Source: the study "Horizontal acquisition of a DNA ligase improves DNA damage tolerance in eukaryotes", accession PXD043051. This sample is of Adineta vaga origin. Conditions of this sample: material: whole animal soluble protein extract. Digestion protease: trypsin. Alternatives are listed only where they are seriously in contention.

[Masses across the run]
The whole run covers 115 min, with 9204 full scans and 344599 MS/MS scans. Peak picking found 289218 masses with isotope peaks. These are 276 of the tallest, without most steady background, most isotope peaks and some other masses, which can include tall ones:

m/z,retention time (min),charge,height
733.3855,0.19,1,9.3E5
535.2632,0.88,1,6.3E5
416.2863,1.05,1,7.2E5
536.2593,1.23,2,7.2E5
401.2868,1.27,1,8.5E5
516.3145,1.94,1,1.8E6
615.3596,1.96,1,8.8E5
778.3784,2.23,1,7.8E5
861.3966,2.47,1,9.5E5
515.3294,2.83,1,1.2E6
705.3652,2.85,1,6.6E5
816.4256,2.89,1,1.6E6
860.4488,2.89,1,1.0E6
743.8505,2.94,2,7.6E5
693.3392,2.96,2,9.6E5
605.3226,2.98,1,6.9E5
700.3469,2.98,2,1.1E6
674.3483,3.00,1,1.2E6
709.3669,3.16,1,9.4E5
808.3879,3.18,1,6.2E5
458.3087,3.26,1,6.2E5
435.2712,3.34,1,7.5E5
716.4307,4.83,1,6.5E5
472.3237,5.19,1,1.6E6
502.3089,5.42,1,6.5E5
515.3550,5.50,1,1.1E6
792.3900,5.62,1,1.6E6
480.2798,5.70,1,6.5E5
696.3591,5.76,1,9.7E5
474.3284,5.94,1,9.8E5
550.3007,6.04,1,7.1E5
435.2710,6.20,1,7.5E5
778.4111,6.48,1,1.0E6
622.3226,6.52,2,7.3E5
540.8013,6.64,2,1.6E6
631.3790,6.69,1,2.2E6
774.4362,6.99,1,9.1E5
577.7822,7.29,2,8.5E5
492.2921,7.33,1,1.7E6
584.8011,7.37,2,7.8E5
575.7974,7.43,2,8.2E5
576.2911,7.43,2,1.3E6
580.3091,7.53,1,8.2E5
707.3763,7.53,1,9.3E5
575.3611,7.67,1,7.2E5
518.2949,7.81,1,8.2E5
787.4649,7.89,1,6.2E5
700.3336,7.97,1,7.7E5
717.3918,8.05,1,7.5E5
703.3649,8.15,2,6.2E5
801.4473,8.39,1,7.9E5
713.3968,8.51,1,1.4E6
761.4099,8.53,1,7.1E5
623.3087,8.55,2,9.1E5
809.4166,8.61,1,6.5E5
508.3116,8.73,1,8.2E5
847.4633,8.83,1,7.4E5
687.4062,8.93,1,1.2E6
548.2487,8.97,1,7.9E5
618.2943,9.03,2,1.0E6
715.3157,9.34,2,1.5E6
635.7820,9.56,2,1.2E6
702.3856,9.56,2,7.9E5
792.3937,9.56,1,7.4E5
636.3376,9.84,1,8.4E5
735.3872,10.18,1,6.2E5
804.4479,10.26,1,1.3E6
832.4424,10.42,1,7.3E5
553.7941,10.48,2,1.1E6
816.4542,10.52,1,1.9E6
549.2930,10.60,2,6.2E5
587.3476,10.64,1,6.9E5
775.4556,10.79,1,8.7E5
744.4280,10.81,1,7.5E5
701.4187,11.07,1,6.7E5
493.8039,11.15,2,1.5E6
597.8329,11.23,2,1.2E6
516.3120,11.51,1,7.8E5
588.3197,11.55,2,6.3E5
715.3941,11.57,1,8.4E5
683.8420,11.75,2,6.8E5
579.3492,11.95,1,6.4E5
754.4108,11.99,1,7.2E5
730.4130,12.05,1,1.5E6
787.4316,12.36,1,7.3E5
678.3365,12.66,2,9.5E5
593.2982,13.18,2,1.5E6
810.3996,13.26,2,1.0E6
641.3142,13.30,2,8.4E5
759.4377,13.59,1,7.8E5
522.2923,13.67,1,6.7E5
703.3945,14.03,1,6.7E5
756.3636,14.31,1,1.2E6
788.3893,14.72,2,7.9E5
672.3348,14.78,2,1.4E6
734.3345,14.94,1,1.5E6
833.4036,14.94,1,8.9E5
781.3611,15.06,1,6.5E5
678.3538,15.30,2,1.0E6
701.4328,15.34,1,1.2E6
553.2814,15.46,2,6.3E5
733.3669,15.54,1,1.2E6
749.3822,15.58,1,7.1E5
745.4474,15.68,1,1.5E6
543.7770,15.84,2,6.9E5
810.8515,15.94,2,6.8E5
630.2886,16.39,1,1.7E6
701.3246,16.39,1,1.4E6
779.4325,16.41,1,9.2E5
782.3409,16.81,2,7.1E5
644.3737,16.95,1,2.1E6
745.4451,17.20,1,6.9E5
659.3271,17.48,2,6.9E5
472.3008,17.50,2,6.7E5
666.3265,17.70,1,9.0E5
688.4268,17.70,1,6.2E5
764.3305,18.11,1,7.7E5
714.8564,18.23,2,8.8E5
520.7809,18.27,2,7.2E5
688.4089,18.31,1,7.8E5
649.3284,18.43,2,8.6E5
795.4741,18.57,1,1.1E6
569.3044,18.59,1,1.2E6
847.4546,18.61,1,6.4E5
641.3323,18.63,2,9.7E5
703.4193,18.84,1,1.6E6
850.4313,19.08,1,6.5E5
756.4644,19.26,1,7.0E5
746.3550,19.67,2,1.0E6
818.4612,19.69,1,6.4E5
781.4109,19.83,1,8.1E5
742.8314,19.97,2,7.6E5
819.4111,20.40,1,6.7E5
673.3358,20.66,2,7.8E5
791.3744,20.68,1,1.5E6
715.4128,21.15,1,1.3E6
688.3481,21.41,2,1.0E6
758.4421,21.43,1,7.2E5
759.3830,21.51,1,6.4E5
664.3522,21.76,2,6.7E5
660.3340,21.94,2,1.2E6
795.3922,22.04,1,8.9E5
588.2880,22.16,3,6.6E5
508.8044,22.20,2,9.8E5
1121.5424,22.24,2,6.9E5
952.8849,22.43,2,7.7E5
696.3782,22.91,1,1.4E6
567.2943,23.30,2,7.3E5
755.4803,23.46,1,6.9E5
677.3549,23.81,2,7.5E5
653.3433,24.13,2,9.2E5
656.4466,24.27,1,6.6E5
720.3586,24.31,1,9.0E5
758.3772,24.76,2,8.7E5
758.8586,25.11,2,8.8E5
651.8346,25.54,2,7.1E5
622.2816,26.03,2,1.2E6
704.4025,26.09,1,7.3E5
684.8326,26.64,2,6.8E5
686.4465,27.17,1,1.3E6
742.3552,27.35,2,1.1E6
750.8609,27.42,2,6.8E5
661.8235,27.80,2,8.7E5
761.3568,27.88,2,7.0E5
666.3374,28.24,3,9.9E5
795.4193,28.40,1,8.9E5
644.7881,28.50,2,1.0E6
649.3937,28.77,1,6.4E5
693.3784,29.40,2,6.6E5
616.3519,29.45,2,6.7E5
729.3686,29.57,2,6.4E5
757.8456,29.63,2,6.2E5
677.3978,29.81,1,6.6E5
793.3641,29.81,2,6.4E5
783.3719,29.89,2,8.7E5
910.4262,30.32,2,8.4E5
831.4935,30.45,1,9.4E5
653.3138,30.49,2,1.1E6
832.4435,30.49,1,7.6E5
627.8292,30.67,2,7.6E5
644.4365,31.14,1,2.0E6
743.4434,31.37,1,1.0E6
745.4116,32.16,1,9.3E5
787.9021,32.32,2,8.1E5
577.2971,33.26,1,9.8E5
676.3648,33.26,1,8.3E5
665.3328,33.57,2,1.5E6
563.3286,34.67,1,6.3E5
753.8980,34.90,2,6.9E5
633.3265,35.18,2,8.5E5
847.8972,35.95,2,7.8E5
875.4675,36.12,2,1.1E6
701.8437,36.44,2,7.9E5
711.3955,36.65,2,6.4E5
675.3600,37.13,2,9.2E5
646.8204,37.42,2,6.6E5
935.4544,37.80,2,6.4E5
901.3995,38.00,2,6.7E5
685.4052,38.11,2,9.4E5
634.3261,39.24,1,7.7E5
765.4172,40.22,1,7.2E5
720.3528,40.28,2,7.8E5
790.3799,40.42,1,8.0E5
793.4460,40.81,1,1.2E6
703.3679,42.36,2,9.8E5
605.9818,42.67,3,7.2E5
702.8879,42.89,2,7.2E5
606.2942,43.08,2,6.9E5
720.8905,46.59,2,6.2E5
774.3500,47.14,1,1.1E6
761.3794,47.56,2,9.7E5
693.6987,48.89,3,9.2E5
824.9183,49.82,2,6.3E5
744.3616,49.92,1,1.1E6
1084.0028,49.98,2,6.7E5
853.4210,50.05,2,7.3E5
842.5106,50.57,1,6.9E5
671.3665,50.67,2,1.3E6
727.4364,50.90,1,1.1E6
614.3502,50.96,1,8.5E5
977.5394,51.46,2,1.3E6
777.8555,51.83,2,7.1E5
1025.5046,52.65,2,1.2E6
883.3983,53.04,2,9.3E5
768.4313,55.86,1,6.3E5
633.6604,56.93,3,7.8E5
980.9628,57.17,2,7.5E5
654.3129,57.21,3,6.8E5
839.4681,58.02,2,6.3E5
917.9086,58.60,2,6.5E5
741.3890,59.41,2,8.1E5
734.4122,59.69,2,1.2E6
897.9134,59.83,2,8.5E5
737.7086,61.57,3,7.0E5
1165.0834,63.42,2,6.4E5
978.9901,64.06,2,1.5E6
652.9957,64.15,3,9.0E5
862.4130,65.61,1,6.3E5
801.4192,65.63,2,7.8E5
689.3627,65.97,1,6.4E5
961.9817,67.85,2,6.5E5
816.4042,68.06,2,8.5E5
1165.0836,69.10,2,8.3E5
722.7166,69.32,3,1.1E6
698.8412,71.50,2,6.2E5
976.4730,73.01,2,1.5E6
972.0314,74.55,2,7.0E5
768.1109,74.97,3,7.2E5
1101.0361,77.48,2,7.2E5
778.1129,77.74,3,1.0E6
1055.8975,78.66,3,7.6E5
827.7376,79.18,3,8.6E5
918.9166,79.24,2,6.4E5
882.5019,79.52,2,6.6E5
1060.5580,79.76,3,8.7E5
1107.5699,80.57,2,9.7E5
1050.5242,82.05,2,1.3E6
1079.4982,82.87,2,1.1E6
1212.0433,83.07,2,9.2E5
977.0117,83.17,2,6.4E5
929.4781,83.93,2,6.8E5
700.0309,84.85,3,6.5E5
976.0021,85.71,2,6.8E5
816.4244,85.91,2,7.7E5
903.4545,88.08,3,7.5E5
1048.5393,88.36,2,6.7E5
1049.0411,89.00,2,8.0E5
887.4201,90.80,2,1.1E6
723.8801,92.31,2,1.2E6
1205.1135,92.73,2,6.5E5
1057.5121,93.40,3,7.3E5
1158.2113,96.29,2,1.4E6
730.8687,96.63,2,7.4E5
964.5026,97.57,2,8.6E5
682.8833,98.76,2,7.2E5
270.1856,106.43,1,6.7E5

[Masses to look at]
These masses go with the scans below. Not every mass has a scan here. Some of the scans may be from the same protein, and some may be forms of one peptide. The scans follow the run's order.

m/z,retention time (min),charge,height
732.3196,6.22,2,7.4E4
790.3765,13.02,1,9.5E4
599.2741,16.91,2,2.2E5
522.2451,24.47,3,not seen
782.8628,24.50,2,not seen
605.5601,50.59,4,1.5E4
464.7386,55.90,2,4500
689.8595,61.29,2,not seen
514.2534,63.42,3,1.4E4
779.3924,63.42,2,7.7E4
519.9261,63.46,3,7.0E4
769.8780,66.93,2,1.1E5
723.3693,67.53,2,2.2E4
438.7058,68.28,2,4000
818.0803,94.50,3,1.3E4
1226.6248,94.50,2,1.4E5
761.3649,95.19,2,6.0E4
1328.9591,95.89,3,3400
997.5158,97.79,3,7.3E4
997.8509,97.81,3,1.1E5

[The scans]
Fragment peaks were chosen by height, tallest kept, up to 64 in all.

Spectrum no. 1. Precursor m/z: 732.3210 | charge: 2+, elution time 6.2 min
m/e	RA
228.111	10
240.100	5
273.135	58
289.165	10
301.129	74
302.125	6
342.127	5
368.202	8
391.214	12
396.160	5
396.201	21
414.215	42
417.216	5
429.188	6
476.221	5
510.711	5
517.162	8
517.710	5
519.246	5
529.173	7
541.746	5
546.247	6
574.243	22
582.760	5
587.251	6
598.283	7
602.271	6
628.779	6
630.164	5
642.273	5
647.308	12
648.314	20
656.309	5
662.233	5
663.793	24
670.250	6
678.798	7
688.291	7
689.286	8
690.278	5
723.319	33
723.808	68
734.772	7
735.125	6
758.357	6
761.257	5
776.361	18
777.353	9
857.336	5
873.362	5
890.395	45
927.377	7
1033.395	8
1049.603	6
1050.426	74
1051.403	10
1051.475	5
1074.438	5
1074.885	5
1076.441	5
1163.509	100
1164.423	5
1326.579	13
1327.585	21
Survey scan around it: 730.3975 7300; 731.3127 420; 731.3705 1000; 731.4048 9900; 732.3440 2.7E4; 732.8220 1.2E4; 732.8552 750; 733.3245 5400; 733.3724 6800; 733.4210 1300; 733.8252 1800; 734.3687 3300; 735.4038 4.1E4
Peptide: HYIC(cam)NEQETNR [99%]
Protein: Probable beta-glucosidase G (EDS130_LOCUS3468, A0A813QZX2, Adineta ricciae)
Annotation:
* 289.165 = y(2)
* 519.246 = y(4)
* 647.308 = y(5)
* 776.361 = y(6)
* 890.395 = y(7)
* 1050.426 = y(8)
* 1163.509 = y(9)
* 1326.579 = y(10)
* 663.793 = y(10)^2
* 301.129 = b(2)
* 414.215 = b(3)
* 574.243 = b(4)
* 688.291 = b(5)
* 1074.438 = b(8)
* 758.357 = y(6)-H2O
* 873.362 = y(7)-NH3
* 1033.395 = y(8)-NH3
* 396.201 = b(3)-H2O
* 927.377 = b(7)-H2O
* 273.135 = a(2)
* 546.247 = a(4)
* 723.319 = parent-H2O^2
* 723.808 = parent-NH3^2

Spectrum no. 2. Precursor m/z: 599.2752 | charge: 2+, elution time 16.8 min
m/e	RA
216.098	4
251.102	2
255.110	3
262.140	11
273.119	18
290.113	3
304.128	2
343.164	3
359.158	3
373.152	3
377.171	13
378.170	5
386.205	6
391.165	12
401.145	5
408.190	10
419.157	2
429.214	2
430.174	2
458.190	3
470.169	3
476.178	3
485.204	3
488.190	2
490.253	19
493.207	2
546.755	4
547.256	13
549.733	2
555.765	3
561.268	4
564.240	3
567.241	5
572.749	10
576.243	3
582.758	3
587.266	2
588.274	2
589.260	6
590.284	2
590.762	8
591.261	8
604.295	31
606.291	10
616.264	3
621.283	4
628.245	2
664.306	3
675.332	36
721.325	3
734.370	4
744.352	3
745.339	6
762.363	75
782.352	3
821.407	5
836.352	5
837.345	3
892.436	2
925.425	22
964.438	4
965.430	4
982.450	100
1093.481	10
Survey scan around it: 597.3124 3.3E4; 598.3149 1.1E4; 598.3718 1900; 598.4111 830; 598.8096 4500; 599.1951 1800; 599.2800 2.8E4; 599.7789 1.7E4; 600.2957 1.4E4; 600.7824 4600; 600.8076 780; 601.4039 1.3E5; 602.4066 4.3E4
Peptide: SQGYSANLDDK [99%]
Protein: Probable beta-glucosidase G (EDS130_LOCUS3468, A0A813QZX2, Adineta ricciae)
Annotation:
* 262.140 = y(2)
* 377.171 = y(3)
* 490.253 = y(4)
* 604.295 = y(5)
* 675.332 = y(6)
* 762.363 = y(7)
* 925.425 = y(8)
* 982.450 = y(9)
* 555.765 = y(10)^2
* 216.098 = b(2)
* 273.119 = b(3)
* 359.158 = y(3)-H2O
* 587.266 = y(5)-NH3
* 744.352 = y(7)-H2O
* 745.339 = y(7)-NH3
* 964.438 = y(9)-H2O
* 965.430 = y(9)-NH3
* 1093.481 = y(10)-NH3
* 546.755 = y(10)-H2O^2
* 255.110 = b(3)-H2O
* 419.157 = b(4)-NH3
* 576.243 = b(6)-H2O
* 590.762 = parent-NH3^2
* 251.102 = int YS
* 343.164 = int NLD
* 386.205 = int SANL
* 458.190 = int NLDD
* 591.261 = parent-NH3^2 isotope

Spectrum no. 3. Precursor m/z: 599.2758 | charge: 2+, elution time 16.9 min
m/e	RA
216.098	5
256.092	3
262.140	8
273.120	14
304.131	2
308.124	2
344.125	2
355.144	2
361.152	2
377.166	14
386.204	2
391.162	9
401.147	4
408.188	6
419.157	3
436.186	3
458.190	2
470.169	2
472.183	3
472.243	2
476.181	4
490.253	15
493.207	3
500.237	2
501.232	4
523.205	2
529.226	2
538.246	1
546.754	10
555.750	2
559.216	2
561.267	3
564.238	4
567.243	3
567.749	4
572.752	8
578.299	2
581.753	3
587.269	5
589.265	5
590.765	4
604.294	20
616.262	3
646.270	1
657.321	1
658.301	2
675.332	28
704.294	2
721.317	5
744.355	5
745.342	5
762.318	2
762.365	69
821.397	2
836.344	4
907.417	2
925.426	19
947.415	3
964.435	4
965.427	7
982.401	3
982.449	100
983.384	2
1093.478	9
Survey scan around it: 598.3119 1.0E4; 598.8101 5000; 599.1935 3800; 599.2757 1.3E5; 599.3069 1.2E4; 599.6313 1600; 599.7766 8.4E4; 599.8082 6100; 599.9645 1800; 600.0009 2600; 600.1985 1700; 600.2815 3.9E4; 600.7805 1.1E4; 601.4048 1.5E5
The same precursor as scan 2 and at about the same time. Shared peaks include that scan's y(2), y(3), y(4), y(5), y(6), y(7), y(8) and y(9).
Peptide: SQGYSANLDDK [99%]
Protein: Probable beta-glucosidase G (EDS130_LOCUS3468, A0A813QZX2, Adineta ricciae)
Annotation:
* 262.140 = y(2)
* 377.166 = y(3)
* 490.253 = y(4)
* 604.294 = y(5)
* 675.332 = y(6)
* 762.365 = y(7)
* 925.426 = y(8)
* 982.449 = y(9)
* 216.098 = b(2)
* 273.120 = b(3)
* 436.186 = b(4)
* 472.243 = y(4)-H2O
* 587.269 = y(5)-NH3
* 657.321 = y(6)-H2O
* 658.301 = y(6)-NH3
* 744.355 = y(7)-H2O
* 745.342 = y(7)-NH3
* 907.417 = y(8)-H2O
* 964.435 = y(9)-H2O
* 965.427 = y(9)-NH3
* 1093.478 = y(10)-NH3
* 546.754 = y(10)-H2O^2
* 256.092 = b(3)-NH3
* 419.157 = b(4)-NH3
* 408.188 = a(4)
* 590.765 = parent-NH3^2
* 308.124 = int GYS
* 386.204 = int SANL
* 458.190 = int NLDD

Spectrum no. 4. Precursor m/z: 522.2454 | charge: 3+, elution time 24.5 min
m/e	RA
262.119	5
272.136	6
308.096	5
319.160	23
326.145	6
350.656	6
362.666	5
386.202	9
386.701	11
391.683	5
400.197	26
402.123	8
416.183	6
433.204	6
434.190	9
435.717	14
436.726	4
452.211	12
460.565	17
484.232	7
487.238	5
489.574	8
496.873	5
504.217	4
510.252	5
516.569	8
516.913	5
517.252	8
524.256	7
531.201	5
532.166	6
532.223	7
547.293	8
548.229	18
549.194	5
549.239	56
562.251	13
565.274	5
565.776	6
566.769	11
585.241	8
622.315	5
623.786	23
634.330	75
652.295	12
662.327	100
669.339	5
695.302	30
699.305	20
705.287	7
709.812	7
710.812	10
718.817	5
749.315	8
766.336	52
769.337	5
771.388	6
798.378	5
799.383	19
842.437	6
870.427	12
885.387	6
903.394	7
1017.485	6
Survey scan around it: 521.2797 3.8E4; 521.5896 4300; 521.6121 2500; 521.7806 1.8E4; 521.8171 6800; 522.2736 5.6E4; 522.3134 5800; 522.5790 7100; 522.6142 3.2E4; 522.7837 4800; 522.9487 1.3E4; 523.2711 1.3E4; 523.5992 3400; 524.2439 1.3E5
Peptide: DRYNLHAFNDGDK [99%]
Protein: Probable beta-glucosidase G (EDS130_LOCUS3468, A0A813QZX2, Adineta ricciae)
Annotation:
* 319.160 = y(3)
* 434.190 = y(4)
* 548.229 = y(5)
* 695.302 = y(6)
* 766.336 = y(7)
* 903.394 = y(8)
* 565.776 = y(10)^2
* 272.136 = b(2)
* 549.239 = b(4)
* 662.327 = b(5)
* 799.383 = b(6)
* 400.197 = b(6)^2
* 870.427 = b(7)
* 435.717 = b(7)^2
* 1017.485 = b(8)
* 623.786 = b(10)^2
* 652.295 = b(11)^2
* 709.812 = b(12)^2
* 416.183 = y(4)-H2O
* 531.201 = y(5)-NH3
* 749.315 = y(7)-NH3
* 885.387 = y(8)-H2O
* 532.223 = b(4)-NH3
* 391.683 = b(6)-NH3^2
* 634.330 = a(5)
* 771.388 = a(6)
* 516.569 = parent-NH3^3
* 262.119 = int FN
* 402.123 = int NDGD

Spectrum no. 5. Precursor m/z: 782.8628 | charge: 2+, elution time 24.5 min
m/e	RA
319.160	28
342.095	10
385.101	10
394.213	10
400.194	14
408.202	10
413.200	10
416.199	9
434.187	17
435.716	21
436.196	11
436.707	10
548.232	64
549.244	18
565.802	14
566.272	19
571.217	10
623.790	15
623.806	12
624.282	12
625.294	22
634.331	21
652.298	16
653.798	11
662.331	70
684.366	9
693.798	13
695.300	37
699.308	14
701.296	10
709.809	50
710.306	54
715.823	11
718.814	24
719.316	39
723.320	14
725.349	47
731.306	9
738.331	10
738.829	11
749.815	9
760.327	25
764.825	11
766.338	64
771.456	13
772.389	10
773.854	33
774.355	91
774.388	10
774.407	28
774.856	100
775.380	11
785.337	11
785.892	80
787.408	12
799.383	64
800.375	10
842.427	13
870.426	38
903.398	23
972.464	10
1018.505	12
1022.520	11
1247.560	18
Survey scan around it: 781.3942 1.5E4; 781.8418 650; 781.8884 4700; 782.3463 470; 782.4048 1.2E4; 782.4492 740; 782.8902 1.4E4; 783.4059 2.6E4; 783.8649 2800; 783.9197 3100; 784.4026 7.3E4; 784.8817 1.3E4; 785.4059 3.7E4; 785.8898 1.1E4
Same neutral mass as scan 4, at another charge and at about the same time. Recurring here: scan 4's b(11)^2, b(12)^2, y(3), y(4), y(5), y(6), y(7) and y(8).
Peptide: DRYNLHAFNDGDK [99%]
Protein: Probable beta-glucosidase G (EDS130_LOCUS3468, A0A813QZX2, Adineta ricciae)
Annotation:
* 319.160 = y(3)
* 434.187 = y(4)
* 548.232 = y(5)
* 695.300 = y(6)
* 766.338 = y(7)
* 903.398 = y(8)
* 725.349 = y(12)^2
* 549.244 = b(4)
* 662.331 = b(5)
* 799.383 = b(6)
* 400.194 = b(6)^2
* 870.426 = b(7)
* 435.716 = b(7)^2
* 566.272 = b(9)^2
* 623.790 = b(10)^2
* 652.298 = b(11)^2
* 709.809 = b(12)^2
* 701.296 = b(12)-NH3^2
* 634.331 = a(5)
* 842.427 = a(7)
* 773.854 = parent-H2O^2
* 774.355 = parent-NH3^2
* 710.306 = b(12)^2 isotope
* 774.856 = parent-NH3^2 isotope

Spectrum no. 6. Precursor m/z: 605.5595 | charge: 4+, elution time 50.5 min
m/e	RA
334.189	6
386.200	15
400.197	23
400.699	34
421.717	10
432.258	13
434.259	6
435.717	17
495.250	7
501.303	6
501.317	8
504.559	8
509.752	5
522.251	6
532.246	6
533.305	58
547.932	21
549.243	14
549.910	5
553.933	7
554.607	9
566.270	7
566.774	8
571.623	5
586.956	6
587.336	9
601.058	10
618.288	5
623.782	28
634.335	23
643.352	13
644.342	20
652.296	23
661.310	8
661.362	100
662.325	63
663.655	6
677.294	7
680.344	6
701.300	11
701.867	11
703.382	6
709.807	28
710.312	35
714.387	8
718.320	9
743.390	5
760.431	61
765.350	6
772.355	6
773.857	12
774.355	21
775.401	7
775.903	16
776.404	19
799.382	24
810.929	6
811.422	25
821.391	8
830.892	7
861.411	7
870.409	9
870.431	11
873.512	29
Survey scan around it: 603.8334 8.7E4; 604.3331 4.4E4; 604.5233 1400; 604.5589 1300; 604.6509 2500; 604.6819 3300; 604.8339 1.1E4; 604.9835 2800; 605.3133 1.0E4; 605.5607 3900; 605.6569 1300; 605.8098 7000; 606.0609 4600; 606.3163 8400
Relative to scan 4, this peptide measures about 854.49 Da heavier. Recurring here: scan 4's b(5), b(6), b(6)^2, b(7), b(7)^2, b(10)^2, b(11)^2 and b(12)^2.
Peptide: DRYNLHAFNDGDKLVQTVASR [99%]
Protein: Probable beta-glucosidase G (EDS130_LOCUS3468, A0A813QZX2, Adineta ricciae)
Annotation:
* 432.258 = y(4)
* 533.305 = y(5)
* 661.362 = y(6)
* 760.431 = y(7)
* 873.512 = y(8)
* 501.303 = y(9)^2
* 587.336 = y(11)^2
* 701.867 = y(13)^2
* 775.401 = y(14)^2
* 810.929 = y(15)^2
* 549.243 = b(4)
* 662.325 = b(5)
* 799.382 = b(6)
* 400.197 = b(6)^2
* 870.431 = b(7)
* 435.717 = b(7)^2
* 566.270 = b(9)^2
* 623.782 = b(10)^2
* 652.296 = b(11)^2
* 709.807 = b(12)^2
* 773.857 = b(13)^2
* 553.933 = b(14)^3
* 586.956 = b(15)^3
* 643.352 = y(6)-H2O
* 644.342 = y(6)-NH3
* 701.300 = b(12)-NH3^2
* 765.350 = b(13)-NH3^2
* 821.391 = b(14)-H2O^2
* 634.335 = a(5)
* 601.058 = parent-H2O^4
* 566.774 = b(9)^2 isotope
* 710.312 = b(12)^2 isotope
* 774.355 = b(13)^2 isotope

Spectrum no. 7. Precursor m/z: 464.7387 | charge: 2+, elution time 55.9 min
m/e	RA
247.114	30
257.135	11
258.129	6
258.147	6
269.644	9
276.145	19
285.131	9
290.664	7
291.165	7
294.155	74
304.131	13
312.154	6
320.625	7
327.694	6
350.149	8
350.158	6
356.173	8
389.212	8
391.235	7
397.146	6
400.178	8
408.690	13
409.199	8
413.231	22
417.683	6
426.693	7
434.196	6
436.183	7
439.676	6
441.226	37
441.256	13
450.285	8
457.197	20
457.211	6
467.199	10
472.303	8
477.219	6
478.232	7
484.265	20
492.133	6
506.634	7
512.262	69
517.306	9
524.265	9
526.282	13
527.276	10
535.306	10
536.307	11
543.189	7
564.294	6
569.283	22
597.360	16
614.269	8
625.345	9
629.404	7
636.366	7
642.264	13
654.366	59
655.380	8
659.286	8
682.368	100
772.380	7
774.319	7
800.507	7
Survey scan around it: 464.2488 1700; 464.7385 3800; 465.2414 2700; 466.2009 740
Peptide: GVHFALGPM [99%]
Protein: Probable beta-glucosidase G (EDS130_LOCUS3468, A0A813QZX2, Adineta ricciae)
Annotation:
* 247.114 = y(2)
* 304.131 = y(3)
* 772.380 = y(7)
* 294.155 = b(3)
* 441.226 = b(4)
* 512.262 = b(5)
* 625.345 = b(6)
* 682.368 = b(7)
* 276.145 = b(3)-H2O
* 413.231 = a(4)
* 484.265 = a(5)
* 356.173 = int HFA

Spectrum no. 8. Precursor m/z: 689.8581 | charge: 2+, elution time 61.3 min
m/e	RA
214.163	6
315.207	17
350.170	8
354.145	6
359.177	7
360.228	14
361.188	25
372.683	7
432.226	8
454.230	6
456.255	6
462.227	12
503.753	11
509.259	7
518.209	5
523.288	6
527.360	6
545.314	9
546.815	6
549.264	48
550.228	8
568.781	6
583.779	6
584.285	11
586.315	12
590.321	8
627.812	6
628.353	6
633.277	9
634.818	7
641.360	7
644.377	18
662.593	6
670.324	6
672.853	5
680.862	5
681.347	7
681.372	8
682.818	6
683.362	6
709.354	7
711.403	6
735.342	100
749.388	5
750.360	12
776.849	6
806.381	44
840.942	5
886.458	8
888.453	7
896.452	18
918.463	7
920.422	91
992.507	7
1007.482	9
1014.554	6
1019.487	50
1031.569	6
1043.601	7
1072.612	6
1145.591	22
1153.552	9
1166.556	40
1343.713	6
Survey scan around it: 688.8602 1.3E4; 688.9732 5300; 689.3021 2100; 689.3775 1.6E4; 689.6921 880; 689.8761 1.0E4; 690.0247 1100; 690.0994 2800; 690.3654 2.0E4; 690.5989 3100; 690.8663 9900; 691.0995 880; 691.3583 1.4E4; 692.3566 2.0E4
Peptide: LVFVNAWSTEGR [99%]
Protein: Probable beta-glucosidase G (EDS130_LOCUS3468, A0A813QZX2, Adineta ricciae)
Annotation:
* 361.188 = y(3)
* 462.227 = y(4)
* 549.264 = y(5)
* 735.342 = y(6)
* 806.381 = y(7)
* 920.422 = y(8)
* 1019.487 = y(9)
* 1166.556 = y(10)
* 583.779 = y(10)^2
* 360.228 = b(3)
* 644.377 = b(6)
* 680.862 = parent-H2O^2
* 681.347 = parent-NH3^2
* 432.226 = int FVNA

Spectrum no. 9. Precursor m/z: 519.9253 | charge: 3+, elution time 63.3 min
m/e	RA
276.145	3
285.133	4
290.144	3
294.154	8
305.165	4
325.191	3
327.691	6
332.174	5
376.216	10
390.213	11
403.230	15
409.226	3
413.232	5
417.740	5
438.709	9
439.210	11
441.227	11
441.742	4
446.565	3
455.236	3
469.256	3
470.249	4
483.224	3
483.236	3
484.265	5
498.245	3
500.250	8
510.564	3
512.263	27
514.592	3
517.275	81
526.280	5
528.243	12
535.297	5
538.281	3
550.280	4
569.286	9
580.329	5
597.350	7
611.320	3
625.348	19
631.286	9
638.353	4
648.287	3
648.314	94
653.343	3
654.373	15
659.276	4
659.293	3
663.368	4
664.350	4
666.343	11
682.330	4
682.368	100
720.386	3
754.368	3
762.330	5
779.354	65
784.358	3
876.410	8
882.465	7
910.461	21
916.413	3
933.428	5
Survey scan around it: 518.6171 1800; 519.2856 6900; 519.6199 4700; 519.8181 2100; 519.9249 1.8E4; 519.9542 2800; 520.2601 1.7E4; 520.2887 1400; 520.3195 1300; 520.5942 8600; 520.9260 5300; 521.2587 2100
Against scan 7, the neutral mass is about 629.29 Da heavier. Recurring here: scan 7's b(3), b(4), b(5), b(6) and b(7). Shifted by that mass: scan 7's y(2) to 876.410 (y(7) here), y(3) to 933.428 (y(8) here).
Peptide: GVHFALGPMMNIDR [99%]
Protein: Probable beta-glucosidase G (EDS130_LOCUS3468, A0A813QZX2, Adineta ricciae)
Annotation:
* 290.144 = y(2)
* 403.230 = y(3)
* 517.275 = y(4)
* 648.314 = y(5)
* 779.354 = y(6)
* 876.410 = y(7)
* 438.709 = y(7)^2
* 933.428 = y(8)
* 294.154 = b(3)
* 441.227 = b(4)
* 512.263 = b(5)
* 625.348 = b(6)
* 682.368 = b(7)
* 390.213 = b(8)^2
* 910.461 = b(9)
* 500.250 = y(4)-NH3
* 631.286 = y(5)-NH3
* 762.330 = y(6)-NH3
* 916.413 = y(8)-NH3
* 550.280 = y(10)-H2O^2
* 276.145 = b(3)-H2O
* 664.350 = b(7)-H2O
* 413.232 = a(4)
* 484.265 = a(5)
* 597.350 = a(6)
* 654.373 = a(7)
* 882.465 = a(9)
* 285.133 = int HF
* 469.256 = int HFAL

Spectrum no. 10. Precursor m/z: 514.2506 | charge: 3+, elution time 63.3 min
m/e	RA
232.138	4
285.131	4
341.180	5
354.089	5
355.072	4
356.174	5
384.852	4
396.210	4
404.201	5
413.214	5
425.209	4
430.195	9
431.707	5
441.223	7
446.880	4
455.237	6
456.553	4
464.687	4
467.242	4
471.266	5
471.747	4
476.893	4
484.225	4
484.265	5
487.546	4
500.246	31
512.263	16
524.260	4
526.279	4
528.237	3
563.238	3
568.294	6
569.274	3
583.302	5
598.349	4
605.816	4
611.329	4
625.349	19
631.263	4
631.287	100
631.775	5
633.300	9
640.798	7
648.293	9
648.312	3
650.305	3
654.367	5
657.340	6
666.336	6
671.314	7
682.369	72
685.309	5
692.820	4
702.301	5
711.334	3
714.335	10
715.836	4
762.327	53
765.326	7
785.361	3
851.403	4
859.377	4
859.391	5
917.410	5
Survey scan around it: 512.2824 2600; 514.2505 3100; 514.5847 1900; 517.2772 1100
Compared with scan 9, the neutral mass is about 17.02 Da lighter. Recurring here: that scan's b(4), b(5), b(6) and b(7). Moved by the same mass, divided by the ion's charge: scan 9's y(4) to 500.246, y(5) to 631.287, y(6) to 762.327, y(7) to 859.377, y(7)^2 to 430.195.
Peptide: GVHFALGPMMN(-nh3)IDR [70%]
Protein: Probable beta-glucosidase G (EDS130_LOCUS3468, A0A813QZX2, Adineta ricciae), if the peptide is right
Annotation:
* 500.246 = y(4)
* 631.287 = y(5)
* 762.327 = y(6)
* 859.377 = y(7)
* 430.195 = y(7)^2
* 692.820 = y(12)^2
* 441.223 = b(4)
* 512.263 = b(5)
* 625.349 = b(6)
* 682.369 = b(7)
* 484.265 = a(5)
* 356.174 = int HFA
* 455.237 = int VHFA

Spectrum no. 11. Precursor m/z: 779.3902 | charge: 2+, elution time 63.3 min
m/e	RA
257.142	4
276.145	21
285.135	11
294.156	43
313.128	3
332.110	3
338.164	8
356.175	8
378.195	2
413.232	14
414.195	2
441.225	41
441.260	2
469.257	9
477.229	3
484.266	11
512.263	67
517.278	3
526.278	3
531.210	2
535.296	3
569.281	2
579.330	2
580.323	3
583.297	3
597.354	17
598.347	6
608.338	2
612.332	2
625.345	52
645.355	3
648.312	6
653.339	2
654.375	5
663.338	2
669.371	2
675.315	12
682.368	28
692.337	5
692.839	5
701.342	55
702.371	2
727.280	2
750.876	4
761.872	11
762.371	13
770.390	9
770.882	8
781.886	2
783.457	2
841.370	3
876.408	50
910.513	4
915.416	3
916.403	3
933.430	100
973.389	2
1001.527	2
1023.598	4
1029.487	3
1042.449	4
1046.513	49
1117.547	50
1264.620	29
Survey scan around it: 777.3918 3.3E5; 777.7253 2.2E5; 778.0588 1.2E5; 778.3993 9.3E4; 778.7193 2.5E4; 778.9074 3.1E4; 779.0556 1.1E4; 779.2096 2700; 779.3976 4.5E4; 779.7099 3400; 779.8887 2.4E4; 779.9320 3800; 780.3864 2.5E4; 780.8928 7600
The same neutral mass as scan 9, at another charge and at about the same time. The peaks in common include scan 9's b(4), b(5), b(6), b(7), y(4), y(5), y(7) and y(8).
Peptide: GVHFALGPMMNIDR [99%]
Protein: Probable beta-glucosidase G (EDS130_LOCUS3468, A0A813QZX2, Adineta ricciae)
Annotation:
* 517.278 = y(4)
* 648.312 = y(5)
* 876.408 = y(7)
* 933.430 = y(8)
* 1046.513 = y(9)
* 1117.547 = y(10)
* 1264.620 = y(11)
* 701.342 = y(12)^2
* 750.876 = y(13)^2
* 294.156 = b(3)
* 441.225 = b(4)
* 512.263 = b(5)
* 625.345 = b(6)
* 682.368 = b(7)
* 692.337 = b(13)^2
* 915.416 = y(8)-H2O
* 916.403 = y(8)-NH3
* 1029.487 = y(9)-NH3
* 276.145 = b(3)-H2O
* 413.232 = a(4)
* 484.266 = a(5)
* 597.354 = a(6)
* 654.375 = a(7)
* 257.142 = int HF-CO
* 285.135 = int HF
* 356.175 = int HFA
* 469.257 = int HFAL
* 692.839 = b(13)^2 isotope

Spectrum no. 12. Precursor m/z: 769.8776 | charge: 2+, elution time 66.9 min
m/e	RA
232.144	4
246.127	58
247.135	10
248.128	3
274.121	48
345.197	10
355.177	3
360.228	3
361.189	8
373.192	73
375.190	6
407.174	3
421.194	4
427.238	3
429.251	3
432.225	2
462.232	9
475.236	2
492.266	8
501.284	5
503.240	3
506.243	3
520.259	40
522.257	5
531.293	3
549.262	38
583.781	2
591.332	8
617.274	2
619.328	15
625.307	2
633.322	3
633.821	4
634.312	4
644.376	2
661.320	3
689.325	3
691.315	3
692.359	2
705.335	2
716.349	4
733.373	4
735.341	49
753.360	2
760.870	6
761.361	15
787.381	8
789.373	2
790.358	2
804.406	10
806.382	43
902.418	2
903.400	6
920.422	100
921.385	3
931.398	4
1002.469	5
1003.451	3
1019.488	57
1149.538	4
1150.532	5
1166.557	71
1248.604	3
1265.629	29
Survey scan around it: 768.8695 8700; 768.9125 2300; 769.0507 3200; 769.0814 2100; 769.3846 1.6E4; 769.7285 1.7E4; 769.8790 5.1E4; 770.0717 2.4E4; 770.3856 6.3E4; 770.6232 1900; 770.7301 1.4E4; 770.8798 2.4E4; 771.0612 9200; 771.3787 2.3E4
Relative to scan 8, the neutral mass is about 160.04 Da heavier. Shared peaks include that scan's y(4), y(5), y(6), y(7), y(8), y(9), y(10) and y(10)^2. Moved by the same mass: scan 8's b(3) to 520.259 (b(4) here), b(6) to 804.406 (b(7) here).
Peptide: C(cam)LVFVNAWSTEGR [99%]
Protein: Probable beta-glucosidase G (EDS130_LOCUS3468, A0A813QZX2, Adineta ricciae)
Annotation:
* 232.144 = y(2)
* 361.189 = y(3)
* 462.232 = y(4)
* 549.262 = y(5)
* 735.341 = y(6)
* 806.382 = y(7)
* 920.422 = y(8)
* 1019.488 = y(9)
* 1166.557 = y(10)
* 583.781 = y(10)^2
* 1265.629 = y(11)
* 633.322 = y(11)^2
* 274.121 = b(2)
* 373.192 = b(3)
* 520.259 = b(4)
* 619.328 = b(5)
* 733.373 = b(6)
* 804.406 = b(7)
* 902.418 = y(8)-H2O
* 903.400 = y(8)-NH3
* 1002.469 = y(9)-NH3
* 1149.538 = y(10)-NH3
* 1248.604 = y(11)-NH3
* 355.177 = b(3)-H2O
* 716.349 = b(6)-NH3
* 787.381 = b(7)-NH3
* 246.127 = a(2)
* 345.197 = a(3)
* 492.266 = a(4)
* 591.332 = a(5)
* 760.870 = parent-H2O^2
* 761.361 = parent-NH3^2
* 360.228 = int LVF
* 432.225 = int FVNA
* 633.821 = y(11)^2 isotope
* 1150.532 = y(10)-NH3 isotope

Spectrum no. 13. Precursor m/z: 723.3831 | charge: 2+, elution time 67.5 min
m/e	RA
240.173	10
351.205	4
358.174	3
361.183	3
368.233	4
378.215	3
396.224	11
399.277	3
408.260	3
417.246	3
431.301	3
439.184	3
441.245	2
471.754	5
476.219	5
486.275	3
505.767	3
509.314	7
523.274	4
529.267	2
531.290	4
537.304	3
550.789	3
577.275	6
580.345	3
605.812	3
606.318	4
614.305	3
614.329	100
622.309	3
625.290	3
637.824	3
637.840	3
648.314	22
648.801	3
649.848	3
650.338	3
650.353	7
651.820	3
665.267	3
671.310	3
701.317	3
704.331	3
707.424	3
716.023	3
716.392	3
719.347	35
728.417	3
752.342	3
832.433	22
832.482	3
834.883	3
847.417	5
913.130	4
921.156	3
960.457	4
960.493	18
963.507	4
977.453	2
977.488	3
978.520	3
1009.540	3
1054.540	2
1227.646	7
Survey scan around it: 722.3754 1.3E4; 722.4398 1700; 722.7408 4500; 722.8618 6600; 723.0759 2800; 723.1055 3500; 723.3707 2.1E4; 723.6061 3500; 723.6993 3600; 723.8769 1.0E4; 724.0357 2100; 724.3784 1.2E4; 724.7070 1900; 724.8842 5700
Peptide: FAPGIQIAATWDR [99%]
Protein: Probable beta-glucosidase G (EDS130_LOCUS3468, A0A813QZX2, Adineta ricciae)
Annotation:
* 476.219 = y(3)
* 577.275 = y(4)
* 648.314 = y(5)
* 719.347 = y(6)
* 832.433 = y(7)
* 960.493 = y(8)
* 1227.646 = y(11)
* 649.848 = y(12)^2
* 486.275 = b(5)
* 614.329 = b(6)
* 605.812 = y(11)-NH3^2
* 396.224 = int PGIQ
* 509.314 = int PGIQI
* 580.345 = int PGIQIA
* 606.318 = y(11)-NH3^2 isotope

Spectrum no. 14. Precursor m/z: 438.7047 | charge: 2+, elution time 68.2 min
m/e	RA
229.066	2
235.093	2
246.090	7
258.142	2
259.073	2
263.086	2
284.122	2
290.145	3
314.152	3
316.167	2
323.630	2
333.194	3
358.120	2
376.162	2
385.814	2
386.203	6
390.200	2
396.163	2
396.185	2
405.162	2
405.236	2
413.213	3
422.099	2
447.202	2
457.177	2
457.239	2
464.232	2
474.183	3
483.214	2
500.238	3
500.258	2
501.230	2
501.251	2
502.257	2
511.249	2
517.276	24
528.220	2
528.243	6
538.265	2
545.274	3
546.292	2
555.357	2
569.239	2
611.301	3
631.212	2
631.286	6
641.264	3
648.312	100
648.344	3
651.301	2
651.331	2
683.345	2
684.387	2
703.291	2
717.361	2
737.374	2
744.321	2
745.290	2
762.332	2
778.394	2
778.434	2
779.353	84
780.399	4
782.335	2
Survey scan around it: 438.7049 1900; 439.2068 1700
Compared with scan 9, the neutral mass is about 681.36 Da lighter. Recurring here: scan 9's y(2), y(4), y(5) and y(6).
Peptide: PMMNIDR [99%]
Protein: Probable beta-glucosidase G (EDS130_LOCUS3468, A0A813QZX2, Adineta ricciae)
Annotation:
* 290.145 = y(2)
* 517.276 = y(4)
* 648.312 = y(5)
* 779.353 = y(6)
* 474.183 = b(4)
* 386.203 = y(3)-NH3
* 631.286 = y(5)-NH3
* 762.332 = y(6)-NH3
* 235.093 = int MM-CO
* 246.090 = int MN
* 263.086 = int MM

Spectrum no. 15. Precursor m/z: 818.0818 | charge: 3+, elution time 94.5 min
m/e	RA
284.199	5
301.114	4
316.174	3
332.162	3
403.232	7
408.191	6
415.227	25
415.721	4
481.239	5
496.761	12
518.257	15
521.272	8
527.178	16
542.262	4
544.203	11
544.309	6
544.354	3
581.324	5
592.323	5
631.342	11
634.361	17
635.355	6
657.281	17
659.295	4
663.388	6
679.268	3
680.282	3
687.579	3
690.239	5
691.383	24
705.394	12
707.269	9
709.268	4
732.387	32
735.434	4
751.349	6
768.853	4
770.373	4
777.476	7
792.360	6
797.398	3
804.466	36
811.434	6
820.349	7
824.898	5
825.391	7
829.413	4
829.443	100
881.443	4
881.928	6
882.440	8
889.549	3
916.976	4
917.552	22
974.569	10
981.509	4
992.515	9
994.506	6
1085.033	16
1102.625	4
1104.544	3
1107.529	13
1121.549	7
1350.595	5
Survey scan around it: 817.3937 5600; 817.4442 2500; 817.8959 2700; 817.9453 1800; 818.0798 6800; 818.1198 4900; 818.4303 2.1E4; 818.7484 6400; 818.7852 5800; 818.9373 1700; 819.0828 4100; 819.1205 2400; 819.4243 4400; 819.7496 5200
Peptide: VIAPYYLLGQDQDFPTLDLDR [90%]
Protein: Probable beta-glucosidase G (EDS130_LOCUS3468, A0A813QZX2, Adineta ricciae)
Annotation:
* 403.232 = y(3)
* 518.257 = y(4)
* 631.342 = y(5)
* 316.174 = y(5)^2
* 732.387 = y(6)
* 829.443 = y(7)
* 415.227 = y(7)^2
* 1085.033 = y(18)^2
* 284.199 = b(3)
* 544.309 = b(5)
* 811.434 = y(7)-H2O
* 659.295 = y(11)-NH3^2
* 751.349 = y(13)-H2O^2
* 301.114 = int GQD
* 332.162 = int APY

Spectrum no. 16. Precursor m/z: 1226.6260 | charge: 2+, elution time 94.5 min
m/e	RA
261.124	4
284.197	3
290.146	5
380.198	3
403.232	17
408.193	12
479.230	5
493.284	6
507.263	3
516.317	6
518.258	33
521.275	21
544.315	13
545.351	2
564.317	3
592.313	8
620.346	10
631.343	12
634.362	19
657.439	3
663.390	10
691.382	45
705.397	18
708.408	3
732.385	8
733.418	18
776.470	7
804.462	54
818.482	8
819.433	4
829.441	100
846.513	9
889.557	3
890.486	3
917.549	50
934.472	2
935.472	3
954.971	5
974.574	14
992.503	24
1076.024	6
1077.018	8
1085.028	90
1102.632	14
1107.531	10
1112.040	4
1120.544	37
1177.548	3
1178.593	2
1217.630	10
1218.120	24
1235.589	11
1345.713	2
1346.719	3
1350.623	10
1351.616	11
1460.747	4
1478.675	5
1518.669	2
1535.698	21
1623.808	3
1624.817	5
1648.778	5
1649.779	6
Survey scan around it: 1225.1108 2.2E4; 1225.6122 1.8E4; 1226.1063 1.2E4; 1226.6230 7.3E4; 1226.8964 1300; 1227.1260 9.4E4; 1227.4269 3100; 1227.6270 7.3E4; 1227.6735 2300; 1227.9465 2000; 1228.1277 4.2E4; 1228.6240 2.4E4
Same neutral mass as scan 15, in a different charge state and at about the same time. The peaks in common include that scan's b(3), b(5), y(3), y(4), y(5), y(6), y(7) and y(18)^2.
Peptide: VIAPYYLLGQDQDFPTLDLDR [90%]
Protein: Probable beta-glucosidase G (EDS130_LOCUS3468, A0A813QZX2, Adineta ricciae)
Annotation:
* 290.146 = y(2)
* 403.232 = y(3)
* 518.258 = y(4)
* 631.343 = y(5)
* 732.385 = y(6)
* 829.441 = y(7)
* 954.971 = y(16)^2
* 1085.028 = y(18)^2
* 1120.544 = y(19)^2
* 284.197 = b(3)
* 544.315 = b(5)
* 1623.808 = b(14)
* 1076.024 = y(18)-H2O^2
* 1112.040 = y(19)-NH3^2
* 516.317 = a(5)
* 1217.630 = parent-H2O^2
* 1218.120 = parent-NH3^2
* 261.124 = int PY
* 1624.817 = b(14) isotope

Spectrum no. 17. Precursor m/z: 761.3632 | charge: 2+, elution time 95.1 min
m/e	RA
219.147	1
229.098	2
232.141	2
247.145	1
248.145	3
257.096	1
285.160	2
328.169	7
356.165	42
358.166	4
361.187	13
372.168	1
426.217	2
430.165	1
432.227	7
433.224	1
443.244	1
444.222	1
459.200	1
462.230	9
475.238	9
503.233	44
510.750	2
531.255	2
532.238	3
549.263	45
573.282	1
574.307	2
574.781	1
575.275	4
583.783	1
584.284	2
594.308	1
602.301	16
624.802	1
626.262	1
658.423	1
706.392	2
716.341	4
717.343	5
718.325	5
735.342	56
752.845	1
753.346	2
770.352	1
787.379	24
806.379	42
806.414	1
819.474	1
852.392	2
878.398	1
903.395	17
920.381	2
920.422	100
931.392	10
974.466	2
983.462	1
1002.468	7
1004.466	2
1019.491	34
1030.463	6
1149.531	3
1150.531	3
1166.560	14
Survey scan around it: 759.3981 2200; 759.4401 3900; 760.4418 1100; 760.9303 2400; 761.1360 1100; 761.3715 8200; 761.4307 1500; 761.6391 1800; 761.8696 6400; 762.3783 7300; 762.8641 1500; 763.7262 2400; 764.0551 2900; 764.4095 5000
Compared with scan 12, the neutral mass is about 17.03 Da lighter. Shared peaks include that scan's y(4), y(5), y(6), y(7), y(8), y(9), y(10) and y(10)^2. Shifted by that mass: scan 12's b(2) to 257.096, b(3) to 356.165, b(4) to 503.233, b(5) to 602.301, b(6) to 716.341.
Peptide: C(pyrocam)LVFVNAWSTEGR [75%]
Protein: Probable beta-glucosidase G (EDS130_LOCUS3468, A0A813QZX2, Adineta ricciae), if the peptide is right
Annotation:
* 232.141 = y(2)
* 361.187 = y(3)
* 462.230 = y(4)
* 549.263 = y(5)
* 735.342 = y(6)
* 806.379 = y(7)
* 920.422 = y(8)
* 1019.491 = y(9)
* 1166.560 = y(10)
* 583.783 = y(10)^2
* 257.096 = b(2)
* 356.165 = b(3)
* 503.233 = b(4)
* 602.301 = b(5)
* 716.341 = b(6)
* 787.379 = b(7)
* 444.222 = y(4)-H2O
* 531.255 = y(5)-H2O
* 532.238 = y(5)-NH3
* 903.395 = y(8)-NH3
* 1002.468 = y(9)-NH3
* 1149.531 = y(10)-NH3
* 574.781 = y(10)-H2O^2
* 575.275 = y(10)-NH3^2
* 624.802 = y(11)-NH3^2
* 584.284 = b(5)-H2O
* 770.352 = b(7)-NH3
* 229.098 = a(2)
* 328.169 = a(3)
* 475.238 = a(4)
* 574.307 = a(5)
* 752.845 = parent-NH3^2
* 219.147 = int VF-CO
* 247.145 = int VF
* 372.168 = int NAW
* 432.227 = int FVNA
* 459.200 = int NAWS
* 753.346 = parent-NH3^2 isotope
* 1150.531 = y(10)-NH3 isotope

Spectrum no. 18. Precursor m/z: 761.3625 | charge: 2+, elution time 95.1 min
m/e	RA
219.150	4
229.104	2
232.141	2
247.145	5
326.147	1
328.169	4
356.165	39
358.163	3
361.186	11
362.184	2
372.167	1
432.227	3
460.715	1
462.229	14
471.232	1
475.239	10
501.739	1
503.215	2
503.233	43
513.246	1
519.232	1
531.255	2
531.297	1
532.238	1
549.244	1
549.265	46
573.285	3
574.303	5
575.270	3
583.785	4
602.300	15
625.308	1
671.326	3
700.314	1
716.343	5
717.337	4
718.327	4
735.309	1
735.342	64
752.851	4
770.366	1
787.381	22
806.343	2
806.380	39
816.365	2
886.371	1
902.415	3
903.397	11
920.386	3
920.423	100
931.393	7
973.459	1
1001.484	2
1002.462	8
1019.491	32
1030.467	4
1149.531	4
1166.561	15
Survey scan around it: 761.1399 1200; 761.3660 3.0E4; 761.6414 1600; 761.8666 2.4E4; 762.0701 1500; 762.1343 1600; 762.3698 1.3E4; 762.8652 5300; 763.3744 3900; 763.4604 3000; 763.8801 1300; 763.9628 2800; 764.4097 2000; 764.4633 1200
Relative to scan 12, this peptide measures about 17.03 Da lighter. Shared peaks include scan 12's y(4), y(5), y(6), y(7), y(8), y(9), y(10) and y(10)^2. Shifted by that mass: scan 12's b(3) to 356.165, b(4) to 503.233, b(5) to 602.300, b(6) to 716.343, b(7) to 787.381.
Peptide: C(pyrocam)LVFVNAWSTEGR [70%]
Protein: Probable beta-glucosidase G (EDS130_LOCUS3468, A0A813QZX2, Adineta ricciae), if the peptide is right
Annotation:
* 232.141 = y(2)
* 361.186 = y(3)
* 462.229 = y(4)
* 549.265 = y(5)
* 735.342 = y(6)
* 806.380 = y(7)
* 920.423 = y(8)
* 460.715 = y(8)^2
* 1019.491 = y(9)
* 1166.561 = y(10)
* 583.785 = y(10)^2
* 356.165 = b(3)
* 503.233 = b(4)
* 602.300 = b(5)
* 716.343 = b(6)
* 787.381 = b(7)
* 973.459 = b(8)
* 531.255 = y(5)-H2O
* 532.238 = y(5)-NH3
* 717.337 = y(6)-H2O
* 902.415 = y(8)-H2O
* 903.397 = y(8)-NH3
* 1001.484 = y(9)-H2O
* 1002.462 = y(9)-NH3
* 501.739 = y(9)-NH3^2
* 1149.531 = y(10)-NH3
* 575.270 = y(10)-NH3^2
* 229.104 = a(2)
* 328.169 = a(3)
* 475.239 = a(4)
* 574.303 = a(5)
* 752.851 = parent-NH3^2
* 219.150 = int VF-CO
* 247.145 = int VF
* 372.167 = int NAW
* 432.227 = int FVNA
* 471.232 = int VNAW

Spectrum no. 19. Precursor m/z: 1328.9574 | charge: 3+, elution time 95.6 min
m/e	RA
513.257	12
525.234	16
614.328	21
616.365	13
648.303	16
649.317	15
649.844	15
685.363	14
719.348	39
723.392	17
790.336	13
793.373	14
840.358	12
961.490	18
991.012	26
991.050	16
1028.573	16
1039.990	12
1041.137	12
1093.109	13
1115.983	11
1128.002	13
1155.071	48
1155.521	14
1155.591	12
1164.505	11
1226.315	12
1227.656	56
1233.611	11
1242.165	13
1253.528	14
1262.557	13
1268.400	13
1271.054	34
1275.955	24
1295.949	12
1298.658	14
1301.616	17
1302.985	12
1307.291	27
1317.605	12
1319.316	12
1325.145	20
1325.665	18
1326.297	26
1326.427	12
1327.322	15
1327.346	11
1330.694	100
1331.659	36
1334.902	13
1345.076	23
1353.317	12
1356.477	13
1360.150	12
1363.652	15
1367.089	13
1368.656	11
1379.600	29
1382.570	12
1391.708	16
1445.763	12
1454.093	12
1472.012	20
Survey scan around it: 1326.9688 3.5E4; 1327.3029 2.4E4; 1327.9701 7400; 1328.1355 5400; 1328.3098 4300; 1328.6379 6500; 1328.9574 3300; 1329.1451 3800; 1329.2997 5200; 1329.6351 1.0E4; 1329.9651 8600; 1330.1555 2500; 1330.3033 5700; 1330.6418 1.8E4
Compared with scan 13, this peptide measures about 2539.10 Da heavier. Recurring here: scan 13's y(5), y(6), y(11) and y(12)^2.
Peptide: LNFHGM(ox)C(cam)FQDSPSGVGDGVQFATAFAPGIQIAATWDR [60%]
Protein: Probable beta-glucosidase G (EDS130_LOCUS3468, A0A813QZX2, Adineta ricciae), if the peptide is right
Annotation:
* 648.303 = y(5)
* 719.348 = y(6)
* 1227.656 = y(11)
* 614.328 = y(11)^2
* 649.844 = y(12)^2
* 1445.763 = y(13)
* 723.392 = y(13)^2
* 1379.600 = b(26)^2

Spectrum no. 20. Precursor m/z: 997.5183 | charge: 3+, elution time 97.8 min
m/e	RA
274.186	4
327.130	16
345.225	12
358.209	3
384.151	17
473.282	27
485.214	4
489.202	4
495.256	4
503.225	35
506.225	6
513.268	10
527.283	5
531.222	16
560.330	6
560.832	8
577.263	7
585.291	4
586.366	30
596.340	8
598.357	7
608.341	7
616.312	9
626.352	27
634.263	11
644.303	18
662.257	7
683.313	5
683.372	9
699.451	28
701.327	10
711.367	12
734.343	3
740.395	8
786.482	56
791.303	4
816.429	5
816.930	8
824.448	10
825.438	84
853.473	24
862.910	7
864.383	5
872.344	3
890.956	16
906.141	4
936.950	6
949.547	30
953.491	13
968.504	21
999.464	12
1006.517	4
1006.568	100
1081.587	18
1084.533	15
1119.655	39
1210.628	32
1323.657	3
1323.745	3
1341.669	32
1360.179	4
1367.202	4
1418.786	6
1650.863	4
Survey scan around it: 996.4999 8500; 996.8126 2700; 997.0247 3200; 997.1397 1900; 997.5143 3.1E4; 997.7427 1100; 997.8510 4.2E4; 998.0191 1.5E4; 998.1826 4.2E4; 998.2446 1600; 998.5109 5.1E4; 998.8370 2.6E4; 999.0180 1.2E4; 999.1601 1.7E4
Peptide: TGVPSALGGLDIEMPGGDNFLGFSLVQ(deam)AVK [45%]
Protein: Probable beta-glucosidase G (EDS130_LOCUS3468, A0A813QZX2, Adineta ricciae), if the peptide is right
Annotation:
* 949.547 = y(9)
* 1323.745 = y(12)
* 825.438 = y(16)^2
* 890.956 = y(17)^2
* 1367.202 = y(27)^2
* 513.268 = b(6)
* 626.352 = b(7)
* 683.372 = b(8)
* 740.395 = b(9)
* 853.473 = b(10)
* 968.504 = b(11)
* 1081.587 = b(12)
* 1210.628 = b(13)
* 1341.669 = b(14)
* 596.340 = y(11)-H2O^2
* 711.367 = y(13)-NH3^2
* 816.429 = y(16)-H2O^2
* 816.930 = y(16)-NH3^2
* 495.256 = b(6)-H2O
* 608.341 = b(7)-H2O
* 1323.657 = b(14)-H2O
* 598.357 = a(7)
* 327.130 = int PGGD
* 489.202 = int DIEM

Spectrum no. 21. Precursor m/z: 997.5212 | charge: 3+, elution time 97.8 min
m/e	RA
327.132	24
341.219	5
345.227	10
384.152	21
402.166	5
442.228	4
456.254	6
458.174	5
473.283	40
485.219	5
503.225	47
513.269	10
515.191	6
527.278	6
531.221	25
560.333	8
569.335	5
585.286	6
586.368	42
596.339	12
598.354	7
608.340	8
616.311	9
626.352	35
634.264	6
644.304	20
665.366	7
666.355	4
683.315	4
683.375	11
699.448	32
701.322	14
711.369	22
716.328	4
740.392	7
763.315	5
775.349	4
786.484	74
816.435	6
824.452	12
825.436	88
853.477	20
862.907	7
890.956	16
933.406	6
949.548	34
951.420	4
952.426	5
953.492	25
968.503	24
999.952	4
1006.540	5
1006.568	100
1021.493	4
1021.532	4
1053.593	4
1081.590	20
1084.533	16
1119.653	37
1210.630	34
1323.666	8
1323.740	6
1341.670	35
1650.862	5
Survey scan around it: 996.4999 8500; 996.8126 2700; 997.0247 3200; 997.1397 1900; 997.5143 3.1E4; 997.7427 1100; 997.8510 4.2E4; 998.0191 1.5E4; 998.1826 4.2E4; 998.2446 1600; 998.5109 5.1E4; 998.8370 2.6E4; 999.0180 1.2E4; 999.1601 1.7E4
Peptide: TGVPSALGGLDIEMPGGDNFLGFSLVQ(deam)AVK [75%] / TGVPSALGGLDIEMPGGDN(deam)FLGFSLVQAVK [5%]
The peaks do not settle the modification site.
Protein: Probable beta-glucosidase G (EDS130_LOCUS3468, A0A813QZX2, Adineta ricciae), if the peptide is right
Annotation (first sequence):
* 949.548 = y(9)
* 1323.740 = y(12)
* 825.436 = y(16)^2
* 890.956 = y(17)^2
* 442.228 = b(5)
* 513.269 = b(6)
* 626.352 = b(7)
* 683.375 = b(8)
* 740.392 = b(9)
* 853.477 = b(10)
* 968.503 = b(11)
* 1081.590 = b(12)
* 1210.630 = b(13)
* 1341.670 = b(14)
* 596.339 = y(11)-H2O^2
* 711.369 = y(13)-NH3^2
* 816.435 = y(16)-H2O^2
* 608.340 = b(7)-H2O
* 665.366 = b(8)-H2O
* 1323.666 = b(14)-H2O
* 598.354 = a(7)
* 1053.593 = a(12)
* 327.132 = int PGGD
* 341.219 = int LGGL

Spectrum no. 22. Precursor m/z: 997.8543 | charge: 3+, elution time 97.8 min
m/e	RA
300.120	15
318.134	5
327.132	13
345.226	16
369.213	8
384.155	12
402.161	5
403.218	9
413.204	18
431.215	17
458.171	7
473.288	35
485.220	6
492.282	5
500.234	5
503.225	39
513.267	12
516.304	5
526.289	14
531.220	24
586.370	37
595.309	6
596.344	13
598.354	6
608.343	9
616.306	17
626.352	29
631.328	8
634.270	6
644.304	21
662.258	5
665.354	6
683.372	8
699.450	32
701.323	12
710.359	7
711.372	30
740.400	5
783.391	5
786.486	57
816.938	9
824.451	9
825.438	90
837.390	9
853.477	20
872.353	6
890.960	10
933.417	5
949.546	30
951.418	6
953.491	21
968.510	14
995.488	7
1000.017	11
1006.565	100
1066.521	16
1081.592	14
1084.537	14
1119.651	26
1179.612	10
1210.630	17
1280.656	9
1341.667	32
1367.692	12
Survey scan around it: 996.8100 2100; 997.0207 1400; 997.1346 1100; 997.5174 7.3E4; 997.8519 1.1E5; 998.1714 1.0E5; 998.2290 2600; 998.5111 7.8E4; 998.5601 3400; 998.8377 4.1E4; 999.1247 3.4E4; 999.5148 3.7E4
Peptide: TGVPSALGGLDIEMPGGDNFLGFSLVQ(deam)AVK via the M+1 peak [75%] / TGVPSALGGLDIEMPGGDN(deam)FLGFSLVQAVK via the M+1 peak [10%]
Protein: Probable beta-glucosidase G (EDS130_LOCUS3468, A0A813QZX2, Adineta ricciae)
Annotation (first sequence):
* 949.546 = y(9)
* 825.438 = y(16)^2
* 890.960 = y(17)^2
* 513.267 = b(6)
* 626.352 = b(7)
* 683.372 = b(8)
* 740.400 = b(9)
* 853.477 = b(10)
* 968.510 = b(11)
* 1081.592 = b(12)
* 1210.630 = b(13)
* 1341.667 = b(14)
* 596.344 = y(11)-H2O^2
* 711.372 = y(13)-NH3^2
* 608.343 = b(7)-H2O
* 665.354 = b(8)-H2O
* 598.354 = a(7)
* 327.132 = int PGGD
* 369.213 = int PSAL

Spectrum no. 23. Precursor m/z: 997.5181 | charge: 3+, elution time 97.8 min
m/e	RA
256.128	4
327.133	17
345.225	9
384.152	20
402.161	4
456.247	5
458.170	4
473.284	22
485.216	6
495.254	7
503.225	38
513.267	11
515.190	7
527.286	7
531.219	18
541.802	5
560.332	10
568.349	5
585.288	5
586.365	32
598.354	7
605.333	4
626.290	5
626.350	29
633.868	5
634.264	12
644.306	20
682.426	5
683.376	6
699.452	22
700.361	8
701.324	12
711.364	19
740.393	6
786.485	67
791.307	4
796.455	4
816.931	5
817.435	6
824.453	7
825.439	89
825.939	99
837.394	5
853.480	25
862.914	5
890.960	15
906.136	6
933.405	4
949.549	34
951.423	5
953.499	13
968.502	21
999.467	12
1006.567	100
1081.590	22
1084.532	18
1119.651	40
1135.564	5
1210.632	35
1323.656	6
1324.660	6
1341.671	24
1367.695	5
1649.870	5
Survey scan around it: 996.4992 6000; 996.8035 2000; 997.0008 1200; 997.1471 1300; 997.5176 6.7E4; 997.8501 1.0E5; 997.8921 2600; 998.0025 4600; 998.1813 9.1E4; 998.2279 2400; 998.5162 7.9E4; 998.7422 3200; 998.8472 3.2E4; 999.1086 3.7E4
Peptide: TGVPSALGGLDIEMPGGDNFLGFSLVQ(deam)AVK [35%]
Protein: Probable beta-glucosidase G (EDS130_LOCUS3468, A0A813QZX2, Adineta ricciae), if the peptide is right
Annotation:
* 949.549 = y(9)
* 1649.870 = y(16)
* 825.439 = y(16)^2
* 890.960 = y(17)^2
* 513.267 = b(6)
* 626.350 = b(7)
* 683.376 = b(8)
* 740.393 = b(9)
* 853.480 = b(10)
* 968.502 = b(11)
* 1081.590 = b(12)
* 1210.632 = b(13)
* 1341.671 = b(14)
* 711.364 = y(13)-NH3^2
* 816.931 = y(16)-NH3^2
* 495.254 = b(6)-H2O
* 1323.656 = b(14)-H2O
* 598.354 = a(7)
* 256.128 = int PSA
* 327.133 = int PGGD
* 817.435 = y(16)-NH3^2 isotope
* 825.939 = y(16)^2 isotope
* 1324.660 = b(14)-H2O isotope

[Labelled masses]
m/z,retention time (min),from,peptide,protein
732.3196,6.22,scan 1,HYIC(cam)NEQETNR,Probable beta-glucosidase G (A0A813QZX2)
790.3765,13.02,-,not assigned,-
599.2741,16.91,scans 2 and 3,SQGYSANLDDK,Probable beta-glucosidase G (A0A813QZX2)
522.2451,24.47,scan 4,DRYNLHAFNDGDK,Probable beta-glucosidase G (A0A813QZX2)
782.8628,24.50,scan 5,DRYNLHAFNDGDK,Probable beta-glucosidase G (A0A813QZX2)
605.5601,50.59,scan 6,DRYNLHAFNDGDKLVQTVASR,Probable beta-glucosidase G (A0A813QZX2)
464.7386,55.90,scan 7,GVHFALGPM,Probable beta-glucosidase G (A0A813QZX2)
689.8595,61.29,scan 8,LVFVNAWSTEGR,Probable beta-glucosidase G (A0A813QZX2)
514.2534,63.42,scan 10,GVHFALGPMMN(-nh3)IDR (uncertain),"Probable beta-glucosidase G (A0A813QZX2), if the peptide is right"
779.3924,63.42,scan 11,GVHFALGPMMNIDR,Probable beta-glucosidase G (A0A813QZX2)
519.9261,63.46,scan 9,GVHFALGPMMNIDR,Probable beta-glucosidase G (A0A813QZX2)
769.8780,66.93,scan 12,C(cam)LVFVNAWSTEGR,Probable beta-glucosidase G (A0A813QZX2)
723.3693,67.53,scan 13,FAPGIQIAATWDR,Probable beta-glucosidase G (A0A813QZX2)
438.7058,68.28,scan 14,PMMNIDR,Probable beta-glucosidase G (A0A813QZX2)
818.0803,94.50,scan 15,VIAPYYLLGQDQDFPTLDLDR,Probable beta-glucosidase G (A0A813QZX2)
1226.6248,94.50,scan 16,VIAPYYLLGQDQDFPTLDLDR,Probable beta-glucosidase G (A0A813QZX2)
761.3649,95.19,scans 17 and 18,C(pyrocam)LVFVNAWSTEGR (uncertain),"Probable beta-glucosidase G (A0A813QZX2), if the peptide is right"
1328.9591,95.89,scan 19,LNFHGM(ox)C(cam)FQDSPSGVGDGVQFATAFAPGIQIAATWDR (uncertain),"Probable beta-glucosidase G (A0A813QZX2), if the peptide is right"
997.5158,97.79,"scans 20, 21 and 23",TGVPSALGGLDIEMPGGDNFLGFSLVQ(deam)AVK (uncertain),"Probable beta-glucosidase G (A0A813QZX2), if the peptide is right"
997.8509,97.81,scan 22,TGVPSALGGLDIEMPGGDNFLGFSLVQ(deam)AVK via the M+1 peak (uncertain),Probable beta-glucosidase G (A0A813QZX2)

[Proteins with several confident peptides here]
- Scans 1, 2, 3, 4, 5, 6, 7, 8, 9, 11, 12, 13, 14, 15, 16 and 22: 12 peptides of Probable beta-glucosidase G (EDS130_LOCUS3468, A0A813QZX2, Adineta ricciae). These scans cover residues 102-114, 132-145, 185-195, 211-221, 284-313, 329-349 and 472-505 of its 752 residues. Scans 10, 17, 18, 19, 20, 21 and 23 may belong here too.